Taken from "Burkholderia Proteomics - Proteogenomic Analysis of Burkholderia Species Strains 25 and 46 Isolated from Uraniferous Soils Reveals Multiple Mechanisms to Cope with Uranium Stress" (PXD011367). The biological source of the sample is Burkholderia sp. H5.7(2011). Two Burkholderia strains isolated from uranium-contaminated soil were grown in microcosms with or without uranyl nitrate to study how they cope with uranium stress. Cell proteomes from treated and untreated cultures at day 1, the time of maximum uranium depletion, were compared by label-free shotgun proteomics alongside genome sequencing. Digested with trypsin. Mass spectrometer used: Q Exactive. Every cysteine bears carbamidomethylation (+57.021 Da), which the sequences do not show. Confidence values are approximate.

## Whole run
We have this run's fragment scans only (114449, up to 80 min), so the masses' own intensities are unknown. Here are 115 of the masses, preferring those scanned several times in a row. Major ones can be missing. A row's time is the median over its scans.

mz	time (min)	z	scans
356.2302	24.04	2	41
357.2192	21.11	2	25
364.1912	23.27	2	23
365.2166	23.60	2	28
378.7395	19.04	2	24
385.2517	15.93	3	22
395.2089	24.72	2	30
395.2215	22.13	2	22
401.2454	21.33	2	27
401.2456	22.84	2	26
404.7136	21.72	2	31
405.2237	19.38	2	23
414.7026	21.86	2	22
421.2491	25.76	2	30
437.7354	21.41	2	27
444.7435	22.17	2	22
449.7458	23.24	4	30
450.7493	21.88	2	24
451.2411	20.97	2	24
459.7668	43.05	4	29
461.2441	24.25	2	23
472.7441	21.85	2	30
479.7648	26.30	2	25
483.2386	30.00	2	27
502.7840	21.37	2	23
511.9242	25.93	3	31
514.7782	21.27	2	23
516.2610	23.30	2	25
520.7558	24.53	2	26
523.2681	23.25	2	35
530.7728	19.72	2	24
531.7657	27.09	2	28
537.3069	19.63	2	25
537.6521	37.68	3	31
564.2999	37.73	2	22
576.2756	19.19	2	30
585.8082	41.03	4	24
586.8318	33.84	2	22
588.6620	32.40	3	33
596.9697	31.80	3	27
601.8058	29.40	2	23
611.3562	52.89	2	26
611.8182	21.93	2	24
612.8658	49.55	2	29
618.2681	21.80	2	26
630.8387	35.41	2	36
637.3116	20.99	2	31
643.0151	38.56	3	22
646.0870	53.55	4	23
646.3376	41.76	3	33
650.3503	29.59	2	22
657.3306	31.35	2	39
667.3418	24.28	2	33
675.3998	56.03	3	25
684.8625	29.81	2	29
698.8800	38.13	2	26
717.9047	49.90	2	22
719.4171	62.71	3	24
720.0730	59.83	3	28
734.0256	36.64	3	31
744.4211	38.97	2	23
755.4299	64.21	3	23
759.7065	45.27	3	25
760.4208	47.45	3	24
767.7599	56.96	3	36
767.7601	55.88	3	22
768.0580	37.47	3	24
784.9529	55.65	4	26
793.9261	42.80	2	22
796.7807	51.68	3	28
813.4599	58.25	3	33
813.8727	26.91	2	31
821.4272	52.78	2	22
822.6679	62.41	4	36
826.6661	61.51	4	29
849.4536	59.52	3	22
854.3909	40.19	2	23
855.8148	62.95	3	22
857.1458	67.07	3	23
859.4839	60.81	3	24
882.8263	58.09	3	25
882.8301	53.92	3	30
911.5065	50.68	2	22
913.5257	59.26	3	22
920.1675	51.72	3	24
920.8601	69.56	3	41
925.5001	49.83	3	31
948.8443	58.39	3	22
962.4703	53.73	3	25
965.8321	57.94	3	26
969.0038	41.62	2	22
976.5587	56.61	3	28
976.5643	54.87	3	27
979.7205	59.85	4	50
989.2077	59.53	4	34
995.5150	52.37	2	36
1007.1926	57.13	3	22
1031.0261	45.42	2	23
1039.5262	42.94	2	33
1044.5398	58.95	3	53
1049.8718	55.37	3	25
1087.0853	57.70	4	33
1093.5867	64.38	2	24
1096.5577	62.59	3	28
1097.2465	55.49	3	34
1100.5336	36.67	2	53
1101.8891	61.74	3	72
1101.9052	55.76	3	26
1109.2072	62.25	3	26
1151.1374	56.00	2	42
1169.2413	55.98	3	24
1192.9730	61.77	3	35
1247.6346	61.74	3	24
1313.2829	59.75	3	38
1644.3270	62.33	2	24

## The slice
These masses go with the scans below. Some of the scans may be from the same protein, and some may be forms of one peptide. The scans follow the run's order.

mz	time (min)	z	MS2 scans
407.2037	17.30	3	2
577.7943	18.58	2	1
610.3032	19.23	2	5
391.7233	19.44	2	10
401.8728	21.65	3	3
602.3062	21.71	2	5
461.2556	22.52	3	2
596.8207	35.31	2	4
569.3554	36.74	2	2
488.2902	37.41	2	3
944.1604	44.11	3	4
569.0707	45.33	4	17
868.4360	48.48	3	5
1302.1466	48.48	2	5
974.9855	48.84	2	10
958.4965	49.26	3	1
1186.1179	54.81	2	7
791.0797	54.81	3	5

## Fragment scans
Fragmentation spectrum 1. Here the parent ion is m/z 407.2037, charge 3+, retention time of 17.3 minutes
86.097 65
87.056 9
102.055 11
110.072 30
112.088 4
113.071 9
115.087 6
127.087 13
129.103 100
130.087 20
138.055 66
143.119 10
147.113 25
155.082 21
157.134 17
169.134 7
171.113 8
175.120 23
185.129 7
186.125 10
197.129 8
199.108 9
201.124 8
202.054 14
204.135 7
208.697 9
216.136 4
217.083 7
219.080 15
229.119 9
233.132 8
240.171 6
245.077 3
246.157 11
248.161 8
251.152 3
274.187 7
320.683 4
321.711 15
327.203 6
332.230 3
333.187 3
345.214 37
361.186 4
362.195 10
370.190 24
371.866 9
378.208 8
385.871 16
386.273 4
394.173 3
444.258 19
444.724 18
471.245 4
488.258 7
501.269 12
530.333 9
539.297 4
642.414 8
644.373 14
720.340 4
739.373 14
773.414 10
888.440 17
Marked peaks:
m/z 147.113: y1 +K
m/z 248.161: y2 +T
m/z 345.214: y3 +P
m/z 530.333: y5 +GK
m/z 644.373: y6 +N
m/z 773.414: y7 +E
m/z 888.440: y8 +D
m/z 444.724: y8²⁺
m/z 501.269: y9²⁺ +L
m/z 219.080: b2 +AM[+15.9949]
m/z 129.103: y1-H2O
m/z 130.087: y1-NH3
m/z 327.203: y3-H2O
m/z 378.208: y7-H2O²⁺
m/z 155.082: b2-CH4SO
m/z 385.871: p-CH4SO³⁺
m/z 86.097: immonium L/I
m/z 87.056: immonium N
m/z 102.055: immonium E
Best match: AM[+15.9949]LDENGKPTK (high, 99%)
From: Translation initiation factor IF-2 (infB, A0A102JV47, Burkholderia ubonensis)

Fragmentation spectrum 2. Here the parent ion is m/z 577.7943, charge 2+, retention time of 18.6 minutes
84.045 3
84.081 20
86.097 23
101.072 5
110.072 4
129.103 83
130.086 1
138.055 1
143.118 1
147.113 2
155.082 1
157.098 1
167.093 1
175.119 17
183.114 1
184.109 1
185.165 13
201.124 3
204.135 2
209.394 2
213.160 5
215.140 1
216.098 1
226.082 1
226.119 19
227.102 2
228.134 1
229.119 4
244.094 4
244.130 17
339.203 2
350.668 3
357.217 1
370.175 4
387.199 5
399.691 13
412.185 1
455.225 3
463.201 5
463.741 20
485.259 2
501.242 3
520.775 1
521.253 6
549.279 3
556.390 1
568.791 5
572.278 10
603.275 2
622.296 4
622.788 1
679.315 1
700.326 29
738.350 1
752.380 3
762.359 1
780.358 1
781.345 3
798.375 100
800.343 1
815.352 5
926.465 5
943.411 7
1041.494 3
Marked peaks:
m/z 175.119: y1 +R
m/z 387.199: y3 +PD
m/z 501.242: y4 +N
m/z 572.278: y5 +A
m/z 798.375: y7 +PE
m/z 399.691: y7²⁺
m/z 926.465: y8 +K
m/z 463.741: y8²⁺
m/z 1041.494: y9 +D
m/z 521.253: y9²⁺
m/z 229.119: b2 +ID
m/z 357.217: b3 +K
m/z 370.175: y3-NH3
m/z 780.358: y7-H2O
m/z 781.345: y7-NH3
m/z 455.225: y8-NH3²⁺
m/z 339.203: b3-H2O
m/z 201.124: a2
m/z 568.791: p-H2O²⁺
m/z 227.102: int(PE)
m/z 244.130: int(DK)
m/z 412.185: int(PEAN)
m/z 84.045: immonium E-H2O
m/z 84.081: immonium K-NH3
m/z 86.097: immonium L/I
Best match: IDKPEANPDR (high, 99%)
From: Translation initiation factor IF-2 (infB, A0A102JV47, Burkholderia ubonensis)

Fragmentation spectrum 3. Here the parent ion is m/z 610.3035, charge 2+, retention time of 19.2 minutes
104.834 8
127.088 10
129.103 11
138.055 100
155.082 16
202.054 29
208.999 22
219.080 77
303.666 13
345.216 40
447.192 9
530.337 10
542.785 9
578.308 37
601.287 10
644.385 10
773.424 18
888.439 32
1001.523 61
The same neutral mass as scan 1, at another charge, but 2 min later. Shared peaks include that scan's b2, y3, y5, y6, y7 and y8.
Marked peaks:
m/z 345.216: y3 +PTK
m/z 530.337: y5 +GK
m/z 644.385: y6 +N
m/z 773.424: y7 +E
m/z 888.439: y8 +D
m/z 1001.523: y9 +L
m/z 219.080: b2 +AM[+15.9949]
m/z 447.192: b4 +LD
m/z 129.103: y1-H2O
m/z 155.082: b2-CH4SO
m/z 578.308: p-CH4SO²⁺
m/z 601.287: p-H2O²⁺
Best match: AM[+15.9949]LDENGKPTK (high, 99%)
From: Translation initiation factor IF-2 (infB, A0A102JV47, Burkholderia ubonensis)

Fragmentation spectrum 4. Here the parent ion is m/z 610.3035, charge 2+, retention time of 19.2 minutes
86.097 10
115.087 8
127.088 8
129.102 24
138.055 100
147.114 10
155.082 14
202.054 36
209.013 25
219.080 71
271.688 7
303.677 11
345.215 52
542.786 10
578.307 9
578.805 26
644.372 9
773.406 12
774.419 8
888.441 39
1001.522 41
The same precursor as scan 3 and at about the same time. Recurring here: that scan's b2, y3, y6, y8 and y9.
Marked peaks:
m/z 147.114: y1 +K
m/z 345.215: y3 +PT
m/z 644.372: y6 +NGK
m/z 773.406: y7 +E
m/z 888.441: y8 +D
m/z 1001.522: y9 +L
m/z 219.080: b2 +AM[+15.9949]
m/z 129.102: y1-H2O
m/z 155.082: b2-CH4SO
m/z 578.307: p-CH4SO²⁺
m/z 86.097: immonium L/I
Best match: AM[+15.9949]LDENGKPTK (high, 99%)
From: Translation initiation factor IF-2 (infB, A0A102JV47, Burkholderia ubonensis)

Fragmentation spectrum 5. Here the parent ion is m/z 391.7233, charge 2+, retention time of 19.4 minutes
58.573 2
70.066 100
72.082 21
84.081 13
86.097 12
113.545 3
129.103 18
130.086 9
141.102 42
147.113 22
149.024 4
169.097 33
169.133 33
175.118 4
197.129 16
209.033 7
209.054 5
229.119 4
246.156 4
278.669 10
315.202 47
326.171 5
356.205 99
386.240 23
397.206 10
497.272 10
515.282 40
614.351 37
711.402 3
Marked peaks:
m/z 147.113: y1 +K
m/z 315.202: y3 +PA
m/z 386.240: y4 +A
m/z 515.282: y5 +E
m/z 614.351: y6 +V
m/z 711.402: y7 +P
m/z 356.205: y7²⁺
m/z 169.097: b2 +AP
m/z 397.206: b4 +VE
m/z 129.103: y1-H2O
m/z 130.086: y1-NH3
m/z 497.272: y5-H2O
m/z 141.102: a2
m/z 169.133: int(PV-CO)
m/z 197.129: int(PV)
m/z 229.119: int(VE)
m/z 326.171: int(PVE)
m/z 70.066: immonium P
m/z 72.082: immonium V
m/z 84.081: immonium K-NH3
Best match: APVEAPAK (high, 99%)
From: Translation initiation factor IF-2 (infB, A0A102JV47, Burkholderia ubonensis)

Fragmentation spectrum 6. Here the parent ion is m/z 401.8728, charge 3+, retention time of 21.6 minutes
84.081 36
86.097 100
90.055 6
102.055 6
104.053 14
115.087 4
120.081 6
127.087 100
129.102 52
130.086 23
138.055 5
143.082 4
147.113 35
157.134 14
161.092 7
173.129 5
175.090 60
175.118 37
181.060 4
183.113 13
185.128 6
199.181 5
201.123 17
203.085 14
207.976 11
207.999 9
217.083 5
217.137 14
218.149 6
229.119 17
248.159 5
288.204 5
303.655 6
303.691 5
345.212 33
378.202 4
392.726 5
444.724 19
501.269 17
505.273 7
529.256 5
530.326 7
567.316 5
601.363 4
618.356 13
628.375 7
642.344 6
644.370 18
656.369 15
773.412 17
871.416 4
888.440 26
Relative to scan 1, the neutral mass is about 15.99 Da lighter. Shared peaks include scan 1's y2, y3, y5, y6, y7, y8, y8²⁺ and y9²⁺. Shifted by that mass: scan 1's b2 to 203.085.
Marked peaks:
m/z 147.113: y1 +K
m/z 248.159: y2 +T
m/z 345.212: y3 +P
m/z 530.326: y5 +GK
m/z 644.370: y6 +N
m/z 773.412: y7 +E
m/z 888.440: y8 +D
m/z 444.724: y8²⁺
m/z 501.269: y9²⁺ +L
m/z 203.085: b2 +AM
m/z 529.256: b10²⁺
m/z 129.102: y1-H2O
m/z 130.086: y1-NH3
m/z 378.202: y7-H2O²⁺
m/z 871.416: y8-NH3
m/z 175.090: a2
m/z 201.123: int(LD-CO)
m/z 229.119: int(LD)
m/z 84.081: immonium K-NH3
m/z 86.097: immonium L/I
m/z 102.055: immonium E
m/z 104.053: immonium M
Best match: AMLDENGKPTK (high, 99%)
From: Translation initiation factor IF-2 (infB, A0A102JV47, Burkholderia ubonensis)

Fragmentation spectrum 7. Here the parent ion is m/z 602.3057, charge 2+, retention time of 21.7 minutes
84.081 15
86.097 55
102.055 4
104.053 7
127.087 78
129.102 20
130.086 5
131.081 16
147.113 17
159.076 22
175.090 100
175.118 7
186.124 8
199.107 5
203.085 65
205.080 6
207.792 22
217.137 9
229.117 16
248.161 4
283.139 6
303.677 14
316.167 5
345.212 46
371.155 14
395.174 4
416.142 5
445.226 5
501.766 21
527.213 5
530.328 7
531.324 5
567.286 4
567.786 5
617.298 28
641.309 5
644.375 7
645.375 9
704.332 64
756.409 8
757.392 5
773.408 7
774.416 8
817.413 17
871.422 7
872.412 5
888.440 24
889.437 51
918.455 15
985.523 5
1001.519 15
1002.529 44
The same neutral mass as scan 6, in a different charge state and at about the same time. The peaks in common include scan 6's b2, y1, y2, y3, y5, y6, y7 and y8.
Marked peaks:
m/z 147.113: y1 +K
m/z 248.161: y2 +T
m/z 345.212: y3 +P
m/z 530.328: y5 +GK
m/z 644.375: y6 +N
m/z 773.408: y7 +E
m/z 888.440: y8 +D
m/z 1001.519: y9 +L
m/z 203.085: b2 +AM
m/z 316.167: b3 +L
m/z 129.102: y1-H2O
m/z 130.086: y1-NH3
m/z 871.422: y8-NH3
m/z 175.090: a2
m/z 416.142: int(DENG)
m/z 84.081: immonium K-NH3
m/z 86.097: immonium L/I
m/z 102.055: immonium E
m/z 104.053: immonium M
Best match: AMLDENGKPTK (high, 99%)
From: Translation initiation factor IF-2 (infB, A0A102JV47, Burkholderia ubonensis)

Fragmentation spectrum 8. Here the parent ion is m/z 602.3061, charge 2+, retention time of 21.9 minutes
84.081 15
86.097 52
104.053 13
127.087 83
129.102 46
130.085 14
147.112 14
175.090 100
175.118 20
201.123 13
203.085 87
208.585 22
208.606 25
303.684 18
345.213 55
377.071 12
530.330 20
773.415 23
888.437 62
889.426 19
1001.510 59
Same precursor as scan 7 and at about the same time. The peaks in common include scan 7's b2, y1, y3, y5, y7 and y8.
Marked peaks:
m/z 147.112: y1 +K
m/z 345.213: y3 +PT
m/z 530.330: y5 +GK
m/z 773.415: y7 +EN
m/z 888.437: y8 +D
m/z 203.085: b2 +AM
m/z 129.102: y1-H2O
m/z 130.085: y1-NH3
m/z 175.090: a2
m/z 84.081: immonium K-NH3
m/z 86.097: immonium L/I
m/z 104.053: immonium M
Best match: AMLDENGKPTK (high, 99%)
From: Translation initiation factor IF-2 (infB, A0A102JV47, Burkholderia ubonensis)

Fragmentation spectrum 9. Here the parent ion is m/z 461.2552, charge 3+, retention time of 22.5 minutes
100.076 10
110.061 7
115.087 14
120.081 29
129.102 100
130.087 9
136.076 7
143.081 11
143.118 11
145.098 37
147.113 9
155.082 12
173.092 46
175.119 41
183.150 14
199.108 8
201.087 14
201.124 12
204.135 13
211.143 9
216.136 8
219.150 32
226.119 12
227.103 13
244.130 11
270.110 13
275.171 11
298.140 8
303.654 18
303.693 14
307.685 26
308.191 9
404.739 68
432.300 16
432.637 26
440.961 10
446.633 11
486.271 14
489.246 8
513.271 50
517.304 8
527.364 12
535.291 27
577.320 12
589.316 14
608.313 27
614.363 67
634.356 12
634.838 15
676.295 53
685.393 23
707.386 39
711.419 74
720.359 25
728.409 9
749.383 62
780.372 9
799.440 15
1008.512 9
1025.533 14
Against scan 2, the neutral mass is about 227.17 Da heavier. Shifted by that mass, divided by the ion's charge: scan 2's y3 to 614.363 (y5 here), y4 to 728.409 (y6 here), y5 to 799.440 (y7 here), y7 to 1025.533 (y9 here), y7²⁺ to 513.271 (y9²⁺ here).
Marked peaks:
m/z 147.113: y1 +K
m/z 517.304: y4 +DRV
m/z 614.363: y5 +P
m/z 307.685: y5²⁺
m/z 728.409: y6 +N
m/z 799.440: y7 +A
m/z 1025.533: y9 +PE
m/z 513.271: y9²⁺
m/z 577.320: y10²⁺ +K
m/z 634.838: y11²⁺ +D
m/z 129.102: y1-H2O
m/z 130.087: y1-NH3
m/z 1008.512: y9-NH3
m/z 201.124: a2
Best match: IDKPEANPDRVK (high, 99%)
From: Translation initiation factor IF-2 (infB, A0A102JV47, Burkholderia ubonensis)

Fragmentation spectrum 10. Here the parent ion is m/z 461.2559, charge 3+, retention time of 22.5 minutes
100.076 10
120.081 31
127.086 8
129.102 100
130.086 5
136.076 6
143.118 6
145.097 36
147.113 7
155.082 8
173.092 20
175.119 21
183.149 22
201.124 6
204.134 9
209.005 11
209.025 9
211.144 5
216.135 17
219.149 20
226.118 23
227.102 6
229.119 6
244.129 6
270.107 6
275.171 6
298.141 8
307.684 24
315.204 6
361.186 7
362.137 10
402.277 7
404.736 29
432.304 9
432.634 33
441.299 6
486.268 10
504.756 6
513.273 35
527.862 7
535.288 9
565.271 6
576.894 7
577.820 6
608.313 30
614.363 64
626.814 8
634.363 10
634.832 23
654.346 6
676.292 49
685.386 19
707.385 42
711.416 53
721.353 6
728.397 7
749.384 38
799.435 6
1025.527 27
The same precursor as scan 9 and at about the same time. Recurring here: scan 9's y1, y5, y5²⁺, y6, y7, y9, y9²⁺ and y11²⁺.
Marked peaks:
m/z 147.113: y1 +K
m/z 402.277: y3 +RV
m/z 614.363: y5 +PD
m/z 307.684: y5²⁺
m/z 728.397: y6 +N
m/z 799.435: y7 +A
m/z 1025.527: y9 +PE
m/z 513.273: y9²⁺
m/z 634.832: y11²⁺ +DK
m/z 229.119: b2 +ID
m/z 654.346: b6
m/z 129.102: y1-H2O
m/z 130.086: y1-NH3
m/z 504.756: y9-NH3²⁺
m/z 201.124: a2
m/z 298.141: int(PEA)
Best match: IDKPEANPDRVK (high, 99%)
From: Translation initiation factor IF-2 (infB, A0A102JV47, Burkholderia ubonensis)

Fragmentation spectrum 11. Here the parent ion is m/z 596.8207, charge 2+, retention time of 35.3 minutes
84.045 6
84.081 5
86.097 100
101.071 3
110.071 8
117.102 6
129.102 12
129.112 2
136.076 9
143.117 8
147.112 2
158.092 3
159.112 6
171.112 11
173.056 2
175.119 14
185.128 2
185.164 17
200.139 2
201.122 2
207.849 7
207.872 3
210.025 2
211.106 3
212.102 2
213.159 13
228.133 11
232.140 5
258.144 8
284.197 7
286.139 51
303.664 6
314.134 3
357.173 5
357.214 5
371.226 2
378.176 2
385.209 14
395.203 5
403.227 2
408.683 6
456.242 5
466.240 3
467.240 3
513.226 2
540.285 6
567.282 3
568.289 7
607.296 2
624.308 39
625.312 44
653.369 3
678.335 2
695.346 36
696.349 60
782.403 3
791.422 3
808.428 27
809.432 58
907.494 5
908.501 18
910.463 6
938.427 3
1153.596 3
Marked peaks:
m/z 175.119: y1 +R
m/z 232.140: y2 +G
m/z 395.203: y3 +Y
m/z 466.240: y4 +A
m/z 567.282: y5 +T
m/z 624.308: y6 +G
m/z 695.346: y7 +A
m/z 808.428: y8 +L
m/z 907.494: y9 +V
m/z 173.056: b2 +GD
m/z 286.139: b3 +I
m/z 385.209: b4 +V
m/z 158.092: y1-NH3
m/z 378.176: y3-NH3
m/z 258.144: a3
m/z 357.214: a4
m/z 185.128: int(LA)
m/z 185.164: int(IV-CO)
m/z 213.159: int(IV)
m/z 284.197: int(VLA)
m/z 86.097: immonium L/I
m/z 129.112: immonium R
m/z 136.076: immonium Y
Best match: GDIVLAGTAYGR (high, 99%)
From: Translation initiation factor IF-2 (infB, A0A102JV47, Burkholderia ubonensis)

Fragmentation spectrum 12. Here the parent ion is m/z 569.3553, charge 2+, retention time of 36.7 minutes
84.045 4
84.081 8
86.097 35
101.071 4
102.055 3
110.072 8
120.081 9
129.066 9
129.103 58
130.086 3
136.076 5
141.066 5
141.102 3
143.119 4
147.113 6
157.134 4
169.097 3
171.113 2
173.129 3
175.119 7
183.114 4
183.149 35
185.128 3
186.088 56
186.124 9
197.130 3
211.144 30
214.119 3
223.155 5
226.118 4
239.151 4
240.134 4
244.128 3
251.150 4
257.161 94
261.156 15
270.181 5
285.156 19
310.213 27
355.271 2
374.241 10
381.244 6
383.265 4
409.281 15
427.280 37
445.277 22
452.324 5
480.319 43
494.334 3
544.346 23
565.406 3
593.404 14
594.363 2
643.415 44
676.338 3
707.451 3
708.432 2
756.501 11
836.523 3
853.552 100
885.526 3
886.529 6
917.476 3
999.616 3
Marked peaks:
m/z 147.113: y1 +K
m/z 261.156: y2 +N
m/z 374.241: y3 +I
m/z 445.277: y4 +A
m/z 544.346: y5 +V
m/z 643.415: y6 +V
m/z 756.501: y7 +I
m/z 853.552: y8 +P
m/z 427.280: y8²⁺
m/z 129.066: b2 +AG
m/z 186.088: b3 +G
m/z 285.156: b4 +V
m/z 594.363: b7 +PIV
m/z 129.103: y1-H2O
m/z 130.086: y1-NH3
m/z 244.128: y2-NH3
m/z 836.523: y8-NH3
m/z 101.071: a2
m/z 257.161: a4
m/z 143.119: int(VA-CO)
m/z 157.134: int(AI-CO)
m/z 171.113: int(VA)
m/z 183.149: int(PI-CO)
m/z 185.128: int(AI)
m/z 197.130: int(VP)
m/z 211.144: int(PI)
m/z 214.119: int(GGV)
m/z 270.181: int(VVA)
m/z 310.213: int(VPI)
m/z 383.265: int(IVVA)
m/z 409.281: int(VPIV)
m/z 480.319: int(PIVVA)
m/z 593.404: int(PIVVAI)
m/z 84.081: immonium K-NH3
m/z 86.097: immonium L/I
Best match: AGGVPIVVAINK (high, 99%)
From: Translation initiation factor IF-2 (infB, A0A102JV47, Burkholderia ubonensis)

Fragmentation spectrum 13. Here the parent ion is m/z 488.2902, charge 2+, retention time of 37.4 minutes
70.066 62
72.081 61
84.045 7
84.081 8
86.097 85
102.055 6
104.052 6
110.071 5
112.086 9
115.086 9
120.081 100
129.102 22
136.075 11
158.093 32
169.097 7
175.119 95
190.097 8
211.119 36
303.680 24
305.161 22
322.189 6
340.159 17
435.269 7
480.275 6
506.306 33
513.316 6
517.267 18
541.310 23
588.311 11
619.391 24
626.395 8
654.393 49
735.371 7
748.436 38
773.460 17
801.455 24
Marked peaks:
m/z 175.119: y1 +R
m/z 322.189: y2 +F
m/z 435.269: y3 +L
m/z 506.306: y4 +A
m/z 619.391: y5 +I
m/z 748.436: y6 +E
m/z 541.310: b5
m/z 654.393: b6 +L
m/z 801.455: b7 +F
m/z 158.093: y1-NH3
m/z 305.161: y2-NH3
m/z 211.119: b2-NH3
m/z 340.159: b3-NH3
m/z 513.316: a5
m/z 626.395: a6
m/z 84.045: immonium E-H2O
m/z 86.097: immonium L/I
m/z 102.055: immonium E
m/z 112.086: immonium R-NH3
m/z 120.081: immonium F
Best match: AREIALFR (high, 98%)
From: Translation initiation factor IF-2 (infB, A0A102JV47, Burkholderia ubonensis)

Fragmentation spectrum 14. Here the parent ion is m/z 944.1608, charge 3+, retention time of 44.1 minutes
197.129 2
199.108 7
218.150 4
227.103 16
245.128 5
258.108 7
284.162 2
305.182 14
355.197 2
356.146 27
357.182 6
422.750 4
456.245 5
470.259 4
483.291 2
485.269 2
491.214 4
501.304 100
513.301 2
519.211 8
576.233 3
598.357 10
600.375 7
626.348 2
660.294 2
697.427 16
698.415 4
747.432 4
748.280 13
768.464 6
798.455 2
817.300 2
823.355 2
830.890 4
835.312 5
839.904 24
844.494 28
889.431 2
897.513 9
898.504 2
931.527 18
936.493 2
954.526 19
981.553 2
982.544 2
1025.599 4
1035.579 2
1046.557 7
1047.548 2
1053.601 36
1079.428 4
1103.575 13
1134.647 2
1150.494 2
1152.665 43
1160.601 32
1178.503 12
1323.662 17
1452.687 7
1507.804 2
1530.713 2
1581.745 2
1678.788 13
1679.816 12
Marked peaks:
m/z 218.150: y2 +AK
m/z 305.182: y3 +S
m/z 501.304: y5 +PV
m/z 600.375: y6 +V
m/z 844.494: y8 +PF
m/z 422.750: y8²⁺
m/z 931.527: y9 +S
m/z 1046.557: y10 +D
m/z 1103.575: y11 +G
m/z 1160.601: y12 +G
m/z 1323.662: y13 +Y
m/z 1581.745: y15 +EE
m/z 1678.788: y16 +P
m/z 839.904: y16²⁺
m/z 889.431: y17²⁺ +V
m/z 485.269: b4
m/z 598.357: b5 +L
m/z 697.427: b6 +V
m/z 768.464: b7 +A
m/z 897.513: b8 +E
m/z 954.526: b9 +G
m/z 1053.601: b10 +V
m/z 1152.665: b11 +V
m/z 1507.804: b14 +PEE
m/z 483.291: y5-H2O
m/z 830.890: y16-H2O²⁺
m/z 1035.579: b10-H2O
m/z 1134.647: b11-H2O
m/z 1025.599: a10
m/z 197.129: int(VP)
m/z 199.108: int(PE-CO)
m/z 227.103: int(PE)
m/z 245.128: int(PF)
m/z 258.108: int(QE)
m/z 284.162: int(PVS)
m/z 355.197: int(PVSA)
m/z 356.146: int(PEE)
m/z 470.259: int(QELV)
m/z 519.211: int(PEEY)
m/z 576.233: int(PEEYG)
Best match: VKQELVAEGVVPEEYGGDSPFVPVSAK (high, 99%)
From: Translation initiation factor IF-2 (infB, A0A102JV47, Burkholderia ubonensis)

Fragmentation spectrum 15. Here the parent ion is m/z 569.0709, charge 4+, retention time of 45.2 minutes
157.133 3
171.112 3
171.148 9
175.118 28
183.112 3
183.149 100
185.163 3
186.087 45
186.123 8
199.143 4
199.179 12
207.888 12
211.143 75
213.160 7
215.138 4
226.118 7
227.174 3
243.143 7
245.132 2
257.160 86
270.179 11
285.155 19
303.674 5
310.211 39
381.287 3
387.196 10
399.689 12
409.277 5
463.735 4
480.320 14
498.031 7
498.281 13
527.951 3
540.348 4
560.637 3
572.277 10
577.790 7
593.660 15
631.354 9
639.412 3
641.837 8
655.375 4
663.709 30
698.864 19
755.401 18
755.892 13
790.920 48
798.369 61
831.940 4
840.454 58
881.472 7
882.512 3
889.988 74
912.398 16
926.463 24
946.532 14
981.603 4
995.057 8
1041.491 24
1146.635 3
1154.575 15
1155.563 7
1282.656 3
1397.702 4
Against scan 2, this peptide measures about 1118.68 Da heavier. Recurring here: scan 2's y1, y3, y5, y7, y7²⁺, y8, y8²⁺ and y9.
Marked peaks:
m/z 175.118: y1 +R
m/z 387.196: y3 +PD
m/z 572.277: y5 +AN
m/z 798.369: y7 +PE
m/z 399.689: y7²⁺
m/z 926.463: y8 +K
m/z 463.735: y8²⁺
m/z 1041.491: y9 +D
m/z 1154.575: y10 +I
m/z 577.790: y10²⁺
m/z 641.837: y11²⁺ +K
m/z 698.864: y12²⁺ +N
m/z 755.401: y13²⁺ +I
m/z 790.920: y14²⁺ +A
m/z 840.454: y15²⁺ +V
m/z 560.637: y15³⁺
m/z 889.988: y16²⁺ +V
m/z 593.660: y16³⁺
m/z 946.532: y17²⁺ +I
m/z 631.354: y17³⁺
m/z 995.057: y18²⁺ +P
m/z 663.709: y18³⁺
m/z 186.087: b3 +AGG
m/z 285.155: b4 +V
m/z 831.940: y15-NH3²⁺
m/z 881.472: y16-NH3²⁺
m/z 257.160: a4
m/z 171.112: int(VA)
m/z 171.148: int(VV-CO)
m/z 183.149: int(PI-CO)
m/z 185.163: int(IV-CO)
m/z 199.143: int(VV)
m/z 211.143: int(PI)
m/z 213.160: int(IV)
m/z 243.143: int(NK)
m/z 270.179: int(VVA)
m/z 310.211: int(VPI)
m/z 409.277: int(VPIV)
m/z 480.320: int(PIVVA)
Best match: AGGVPIVVAINKIDKPEANPDR (high, 99%)
From: Translation initiation factor IF-2 (infB, A0A102JV47, Burkholderia ubonensis)

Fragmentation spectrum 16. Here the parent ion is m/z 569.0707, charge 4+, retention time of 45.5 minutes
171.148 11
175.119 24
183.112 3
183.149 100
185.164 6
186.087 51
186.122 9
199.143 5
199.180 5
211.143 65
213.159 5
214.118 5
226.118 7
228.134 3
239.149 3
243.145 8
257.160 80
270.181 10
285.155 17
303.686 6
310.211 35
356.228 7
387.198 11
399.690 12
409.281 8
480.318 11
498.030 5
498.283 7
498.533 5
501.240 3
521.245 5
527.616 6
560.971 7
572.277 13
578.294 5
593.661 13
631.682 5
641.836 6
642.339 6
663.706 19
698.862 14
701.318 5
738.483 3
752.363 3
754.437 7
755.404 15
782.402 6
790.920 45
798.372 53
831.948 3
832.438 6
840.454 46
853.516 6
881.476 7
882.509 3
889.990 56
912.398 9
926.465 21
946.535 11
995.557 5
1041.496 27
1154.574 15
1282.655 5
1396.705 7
The same precursor as scan 15 and at about the same time. Shared peaks include scan 15's y12²⁺, y13²⁺, y14²⁺, y15²⁺, y16²⁺, y16³⁺, y17²⁺ and y18³⁺.
Marked peaks:
m/z 175.119: y1 +R
m/z 387.198: y3 +PD
m/z 501.240: y4 +N
m/z 572.277: y5 +A
m/z 701.318: y6 +E
m/z 798.372: y7 +P
m/z 399.690: y7²⁺
m/z 926.465: y8 +K
m/z 1041.496: y9 +D
m/z 521.245: y9²⁺
m/z 1154.574: y10 +I
m/z 641.836: y11²⁺ +K
m/z 1396.705: y12 +N
m/z 698.862: y12²⁺
m/z 755.404: y13²⁺ +I
m/z 790.920: y14²⁺ +A
m/z 527.616: y14³⁺
m/z 840.454: y15²⁺ +V
m/z 889.990: y16²⁺ +V
m/z 593.661: y16³⁺
m/z 946.535: y17²⁺ +I
m/z 663.706: y18³⁺ +P
m/z 186.087: b3 +AGG
m/z 285.155: b4 +V
m/z 782.402: y14-NH3²⁺
m/z 831.948: y15-NH3²⁺
m/z 881.476: y16-NH3²⁺
m/z 257.160: a4
m/z 171.148: int(VV-CO)
m/z 183.149: int(PI-CO)
m/z 185.164: int(IV-CO)
m/z 199.143: int(VV)
m/z 211.143: int(PI)
m/z 213.159: int(IV)
m/z 214.118: int(GGV)
m/z 228.134: int(IN)
m/z 243.145: int(NK)
m/z 270.181: int(VVA)
m/z 310.211: int(VPI)
m/z 356.228: int(INK)
m/z 409.281: int(VPIV)
m/z 480.318: int(PIVVA)
m/z 642.339: y11²⁺ isotope
Best match: AGGVPIVVAINKIDKPEANPDR (high, 99%)
From: Translation initiation factor IF-2 (infB, A0A102JV47, Burkholderia ubonensis)

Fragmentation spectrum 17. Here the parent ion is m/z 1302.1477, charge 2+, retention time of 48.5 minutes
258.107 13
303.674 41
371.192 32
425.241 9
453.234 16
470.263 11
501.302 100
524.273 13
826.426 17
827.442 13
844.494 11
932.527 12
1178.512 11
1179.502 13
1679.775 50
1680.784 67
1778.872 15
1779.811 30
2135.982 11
Against scan 14, this peptide measures about 227.18 Da lighter. Shared peaks include that scan's y5 and y8. Shifted by that mass: scan 14's b10 to 826.426 (b8 here).
Marked peaks:
m/z 501.302: y5
m/z 844.494: y8 +PFV
m/z 258.107: b2 +QE
m/z 371.192: b3 +L
m/z 470.263: b4 +V
m/z 826.426: b8
m/z 453.234: b4-NH3
m/z 524.273: b5-NH3
m/z 425.241: int(VVPE)
Best match: QELVAEGVVPEEYGGDSPFVPVSAK (fairly high, 90%)
From: Translation initiation factor IF-2 (infB, A0A102JV47, Burkholderia ubonensis)

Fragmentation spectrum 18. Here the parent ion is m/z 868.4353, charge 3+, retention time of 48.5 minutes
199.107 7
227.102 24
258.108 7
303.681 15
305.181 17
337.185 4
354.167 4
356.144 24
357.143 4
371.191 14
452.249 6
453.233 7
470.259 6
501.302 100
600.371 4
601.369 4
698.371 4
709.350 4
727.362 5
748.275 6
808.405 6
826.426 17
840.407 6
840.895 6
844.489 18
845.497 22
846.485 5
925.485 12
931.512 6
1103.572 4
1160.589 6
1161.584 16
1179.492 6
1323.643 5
The same neutral mass as scan 17, at another charge and at about the same time. Recurring here: that scan's b2, b3, b4, b8, y5 and y8.
Marked peaks:
m/z 305.181: y3 +SAK
m/z 501.302: y5 +PV
m/z 600.371: y6 +V
m/z 844.489: y8 +PF
m/z 931.512: y9 +S
m/z 1103.572: y11 +GD
m/z 1160.589: y12 +G
m/z 1323.643: y13 +Y
m/z 258.108: b2 +QE
m/z 371.191: b3 +L
m/z 470.259: b4 +V
m/z 727.362: b7 +AEG
m/z 826.426: b8 +V
m/z 925.485: b9 +V
m/z 354.167: b3-NH3
m/z 452.249: b4-H2O
m/z 453.233: b4-NH3
m/z 709.350: b7-H2O
m/z 199.107: int(PE-CO)
m/z 227.102: int(PE)
m/z 356.144: int(PEE)
Best match: QELVAEGVVPEEYGGDSPFVPVSAK (high, 99%)
From: Translation initiation factor IF-2 (infB, A0A102JV47, Burkholderia ubonensis)

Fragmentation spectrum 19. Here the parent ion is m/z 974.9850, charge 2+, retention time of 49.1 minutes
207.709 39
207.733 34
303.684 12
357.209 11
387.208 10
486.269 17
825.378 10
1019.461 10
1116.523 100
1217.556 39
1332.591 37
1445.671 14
Marked peaks:
m/z 825.378: y7
m/z 1019.461: y9 +GH
m/z 1116.523: y10 +P
m/z 1217.556: y11 +T
m/z 1332.591: y12 +D
m/z 1445.671: y13 +L
m/z 357.209: b4
m/z 486.269: b5-H2O
Best match: GVVTFLDTPGHEAFTAMR (fairly high, 90%)
From: Translation initiation factor IF-2 (infB, A0A102JV47, Burkholderia ubonensis)

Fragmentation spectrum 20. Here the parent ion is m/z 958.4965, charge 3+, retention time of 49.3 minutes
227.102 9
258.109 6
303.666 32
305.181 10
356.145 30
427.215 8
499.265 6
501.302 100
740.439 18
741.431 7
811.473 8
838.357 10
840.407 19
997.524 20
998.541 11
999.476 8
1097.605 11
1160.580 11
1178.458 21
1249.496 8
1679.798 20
Marked peaks:
m/z 305.181: y3 +SAK
m/z 501.302: y5 +PV
m/z 1160.580: y12
m/z 740.439: b6
m/z 811.473: b7 +A
m/z 997.524: b9 +EG
m/z 499.265: b9²⁺
m/z 227.102: int(PE)
m/z 258.109: int(QE)
m/z 356.145: int(PEE)
Best match: [+43.0058]-VKQELVAEGVVPEEYGGDSPFVPVSAK (very low, 30%); else VK[+43.0058]QELVAEGVVPEEYGGDSPFVPVSAK (very low, 5%); else other (medium, 65%)
The doubt is over which residue is modified.
From: Translation initiation factor IF-2 (infB, A0A102JV47, Burkholderia ubonensis), if the peptide is right

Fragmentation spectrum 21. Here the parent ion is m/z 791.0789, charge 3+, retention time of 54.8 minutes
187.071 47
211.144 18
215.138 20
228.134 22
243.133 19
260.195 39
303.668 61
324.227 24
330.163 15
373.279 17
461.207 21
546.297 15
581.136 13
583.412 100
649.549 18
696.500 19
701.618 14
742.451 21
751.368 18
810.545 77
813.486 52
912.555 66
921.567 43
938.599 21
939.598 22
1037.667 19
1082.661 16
Marked peaks:
m/z 260.195: y2 +IK
m/z 373.279: y3 +I
m/z 583.412: y5 +PL
m/z 696.500: y6 +L
m/z 810.545: y7 +N
m/z 938.599: y8 +Q
m/z 1037.667: y9 +V
m/z 243.133: b2 +LE
m/z 330.163: b3 +S
m/z 461.207: b4 +M
m/z 921.567: y8-NH3
m/z 215.138: a2
m/z 187.071: int(GE)
m/z 211.144: int(LP)
m/z 228.134: int(VQ)
m/z 324.227: int(LPL)
m/z 939.598: y8 isotope
Best match: LESMLEQMGEGEVQNLPLIIK (high, 99%)
From: Translation initiation factor IF-2 (infB, A0A102JV47, Burkholderia ubonensis)

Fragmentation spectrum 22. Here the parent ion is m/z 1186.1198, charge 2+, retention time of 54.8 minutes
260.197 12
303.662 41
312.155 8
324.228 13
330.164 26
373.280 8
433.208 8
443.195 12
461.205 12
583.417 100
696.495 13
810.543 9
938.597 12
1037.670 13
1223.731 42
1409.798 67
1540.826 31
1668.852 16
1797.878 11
The same neutral mass as scan 21, at another charge and at about the same time. Recurring here: that scan's b4, y2, y3, y5, y6, y7, y8 and y9.
Marked peaks:
m/z 260.197: y2 +IK
m/z 373.280: y3 +I
m/z 583.417: y5 +PL
m/z 696.495: y6 +L
m/z 810.543: y7 +N
m/z 938.597: y8 +Q
m/z 1037.670: y9 +V
m/z 1223.731: y11 +GE
m/z 1409.798: y13 +GE
m/z 1540.826: y14 +M
m/z 330.164: b3 +LES
m/z 461.205: b4 +M
m/z 312.155: b3-H2O
m/z 443.195: b4-H2O
m/z 433.208: a4
m/z 324.228: int(LPL)
Best match: LESMLEQMGEGEVQNLPLIIK (high, 99%)
From: Translation initiation factor IF-2 (infB, A0A102JV47, Burkholderia ubonensis)

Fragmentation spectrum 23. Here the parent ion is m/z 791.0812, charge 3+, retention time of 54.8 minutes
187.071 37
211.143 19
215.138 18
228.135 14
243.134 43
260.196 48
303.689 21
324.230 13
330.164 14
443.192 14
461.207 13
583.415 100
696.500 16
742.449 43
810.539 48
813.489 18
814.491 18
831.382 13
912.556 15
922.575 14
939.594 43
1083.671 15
The same neutral mass as scan 22, at another charge and at about the same time. Shared peaks include that scan's b3, b4, y2, y5, y6 and y7.
Marked peaks:
m/z 260.196: y2 +IK
m/z 583.415: y5 +PLI
m/z 696.500: y6 +L
m/z 810.539: y7 +N
m/z 243.134: b2 +LE
m/z 330.164: b3 +S
m/z 461.207: b4 +M
m/z 831.382: b7 +LEQ
m/z 443.192: b4-H2O
m/z 215.138: a2
m/z 187.071: int(GE)
m/z 211.143: int(LP)
m/z 228.135: int(VQ)
Best match: LESMLEQMGEGEVQNLPLIIK (fairly high, 90%)
From: Translation initiation factor IF-2 (infB, A0A102JV47, Burkholderia ubonensis)

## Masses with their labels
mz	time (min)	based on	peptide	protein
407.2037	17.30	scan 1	AM[+15.9949]LDENGKPTK	infB
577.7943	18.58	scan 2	IDKPEANPDR	infB
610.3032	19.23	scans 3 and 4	AM[+15.9949]LDENGKPTK	infB
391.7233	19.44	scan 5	APVEAPAK	infB
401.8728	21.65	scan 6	AMLDENGKPTK	infB
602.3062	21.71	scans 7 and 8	AMLDENGKPTK	infB
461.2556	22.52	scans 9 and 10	IDKPEANPDRVK	infB
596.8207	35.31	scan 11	GDIVLAGTAYGR	infB
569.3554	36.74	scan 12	AGGVPIVVAINK	infB
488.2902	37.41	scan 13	AREIALFR	infB
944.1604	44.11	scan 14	VKQELVAEGVVPEEYGGDSPFVPVSAK	infB
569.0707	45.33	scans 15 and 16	AGGVPIVVAINKIDKPEANPDR	infB
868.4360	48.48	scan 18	QELVAEGVVPEEYGGDSPFVPVSAK	infB
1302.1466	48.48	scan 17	QELVAEGVVPEEYGGDSPFVPVSAK	infB
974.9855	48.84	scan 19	GVVTFLDTPGHEAFTAMR	infB
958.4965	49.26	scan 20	[+43.0058]-VKQELVAEGVVPEEYGGDSPFVPVSAK (only a guess)	infB, if the peptide is right
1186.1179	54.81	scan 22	LESMLEQMGEGEVQNLPLIIK	infB
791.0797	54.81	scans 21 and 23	LESMLEQMGEGEVQNLPLIIK	infB

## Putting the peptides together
- Scans 1, 2, 3, 4, 5, 6, 7, 8, 9, 10, 11, 12, 13, 14, 15, 16, 17, 18, 19, 21, 22 and 23: 12 peptides of Translation initiation factor IF-2 (infB, A0A102JV47, Burkholderia ubonensis). These scans cover residues 517-534, 567-615, 638-645, 673-684, 687-697, 729-736 and 753-773 of its 968 residues. Scan 20 may belong here too.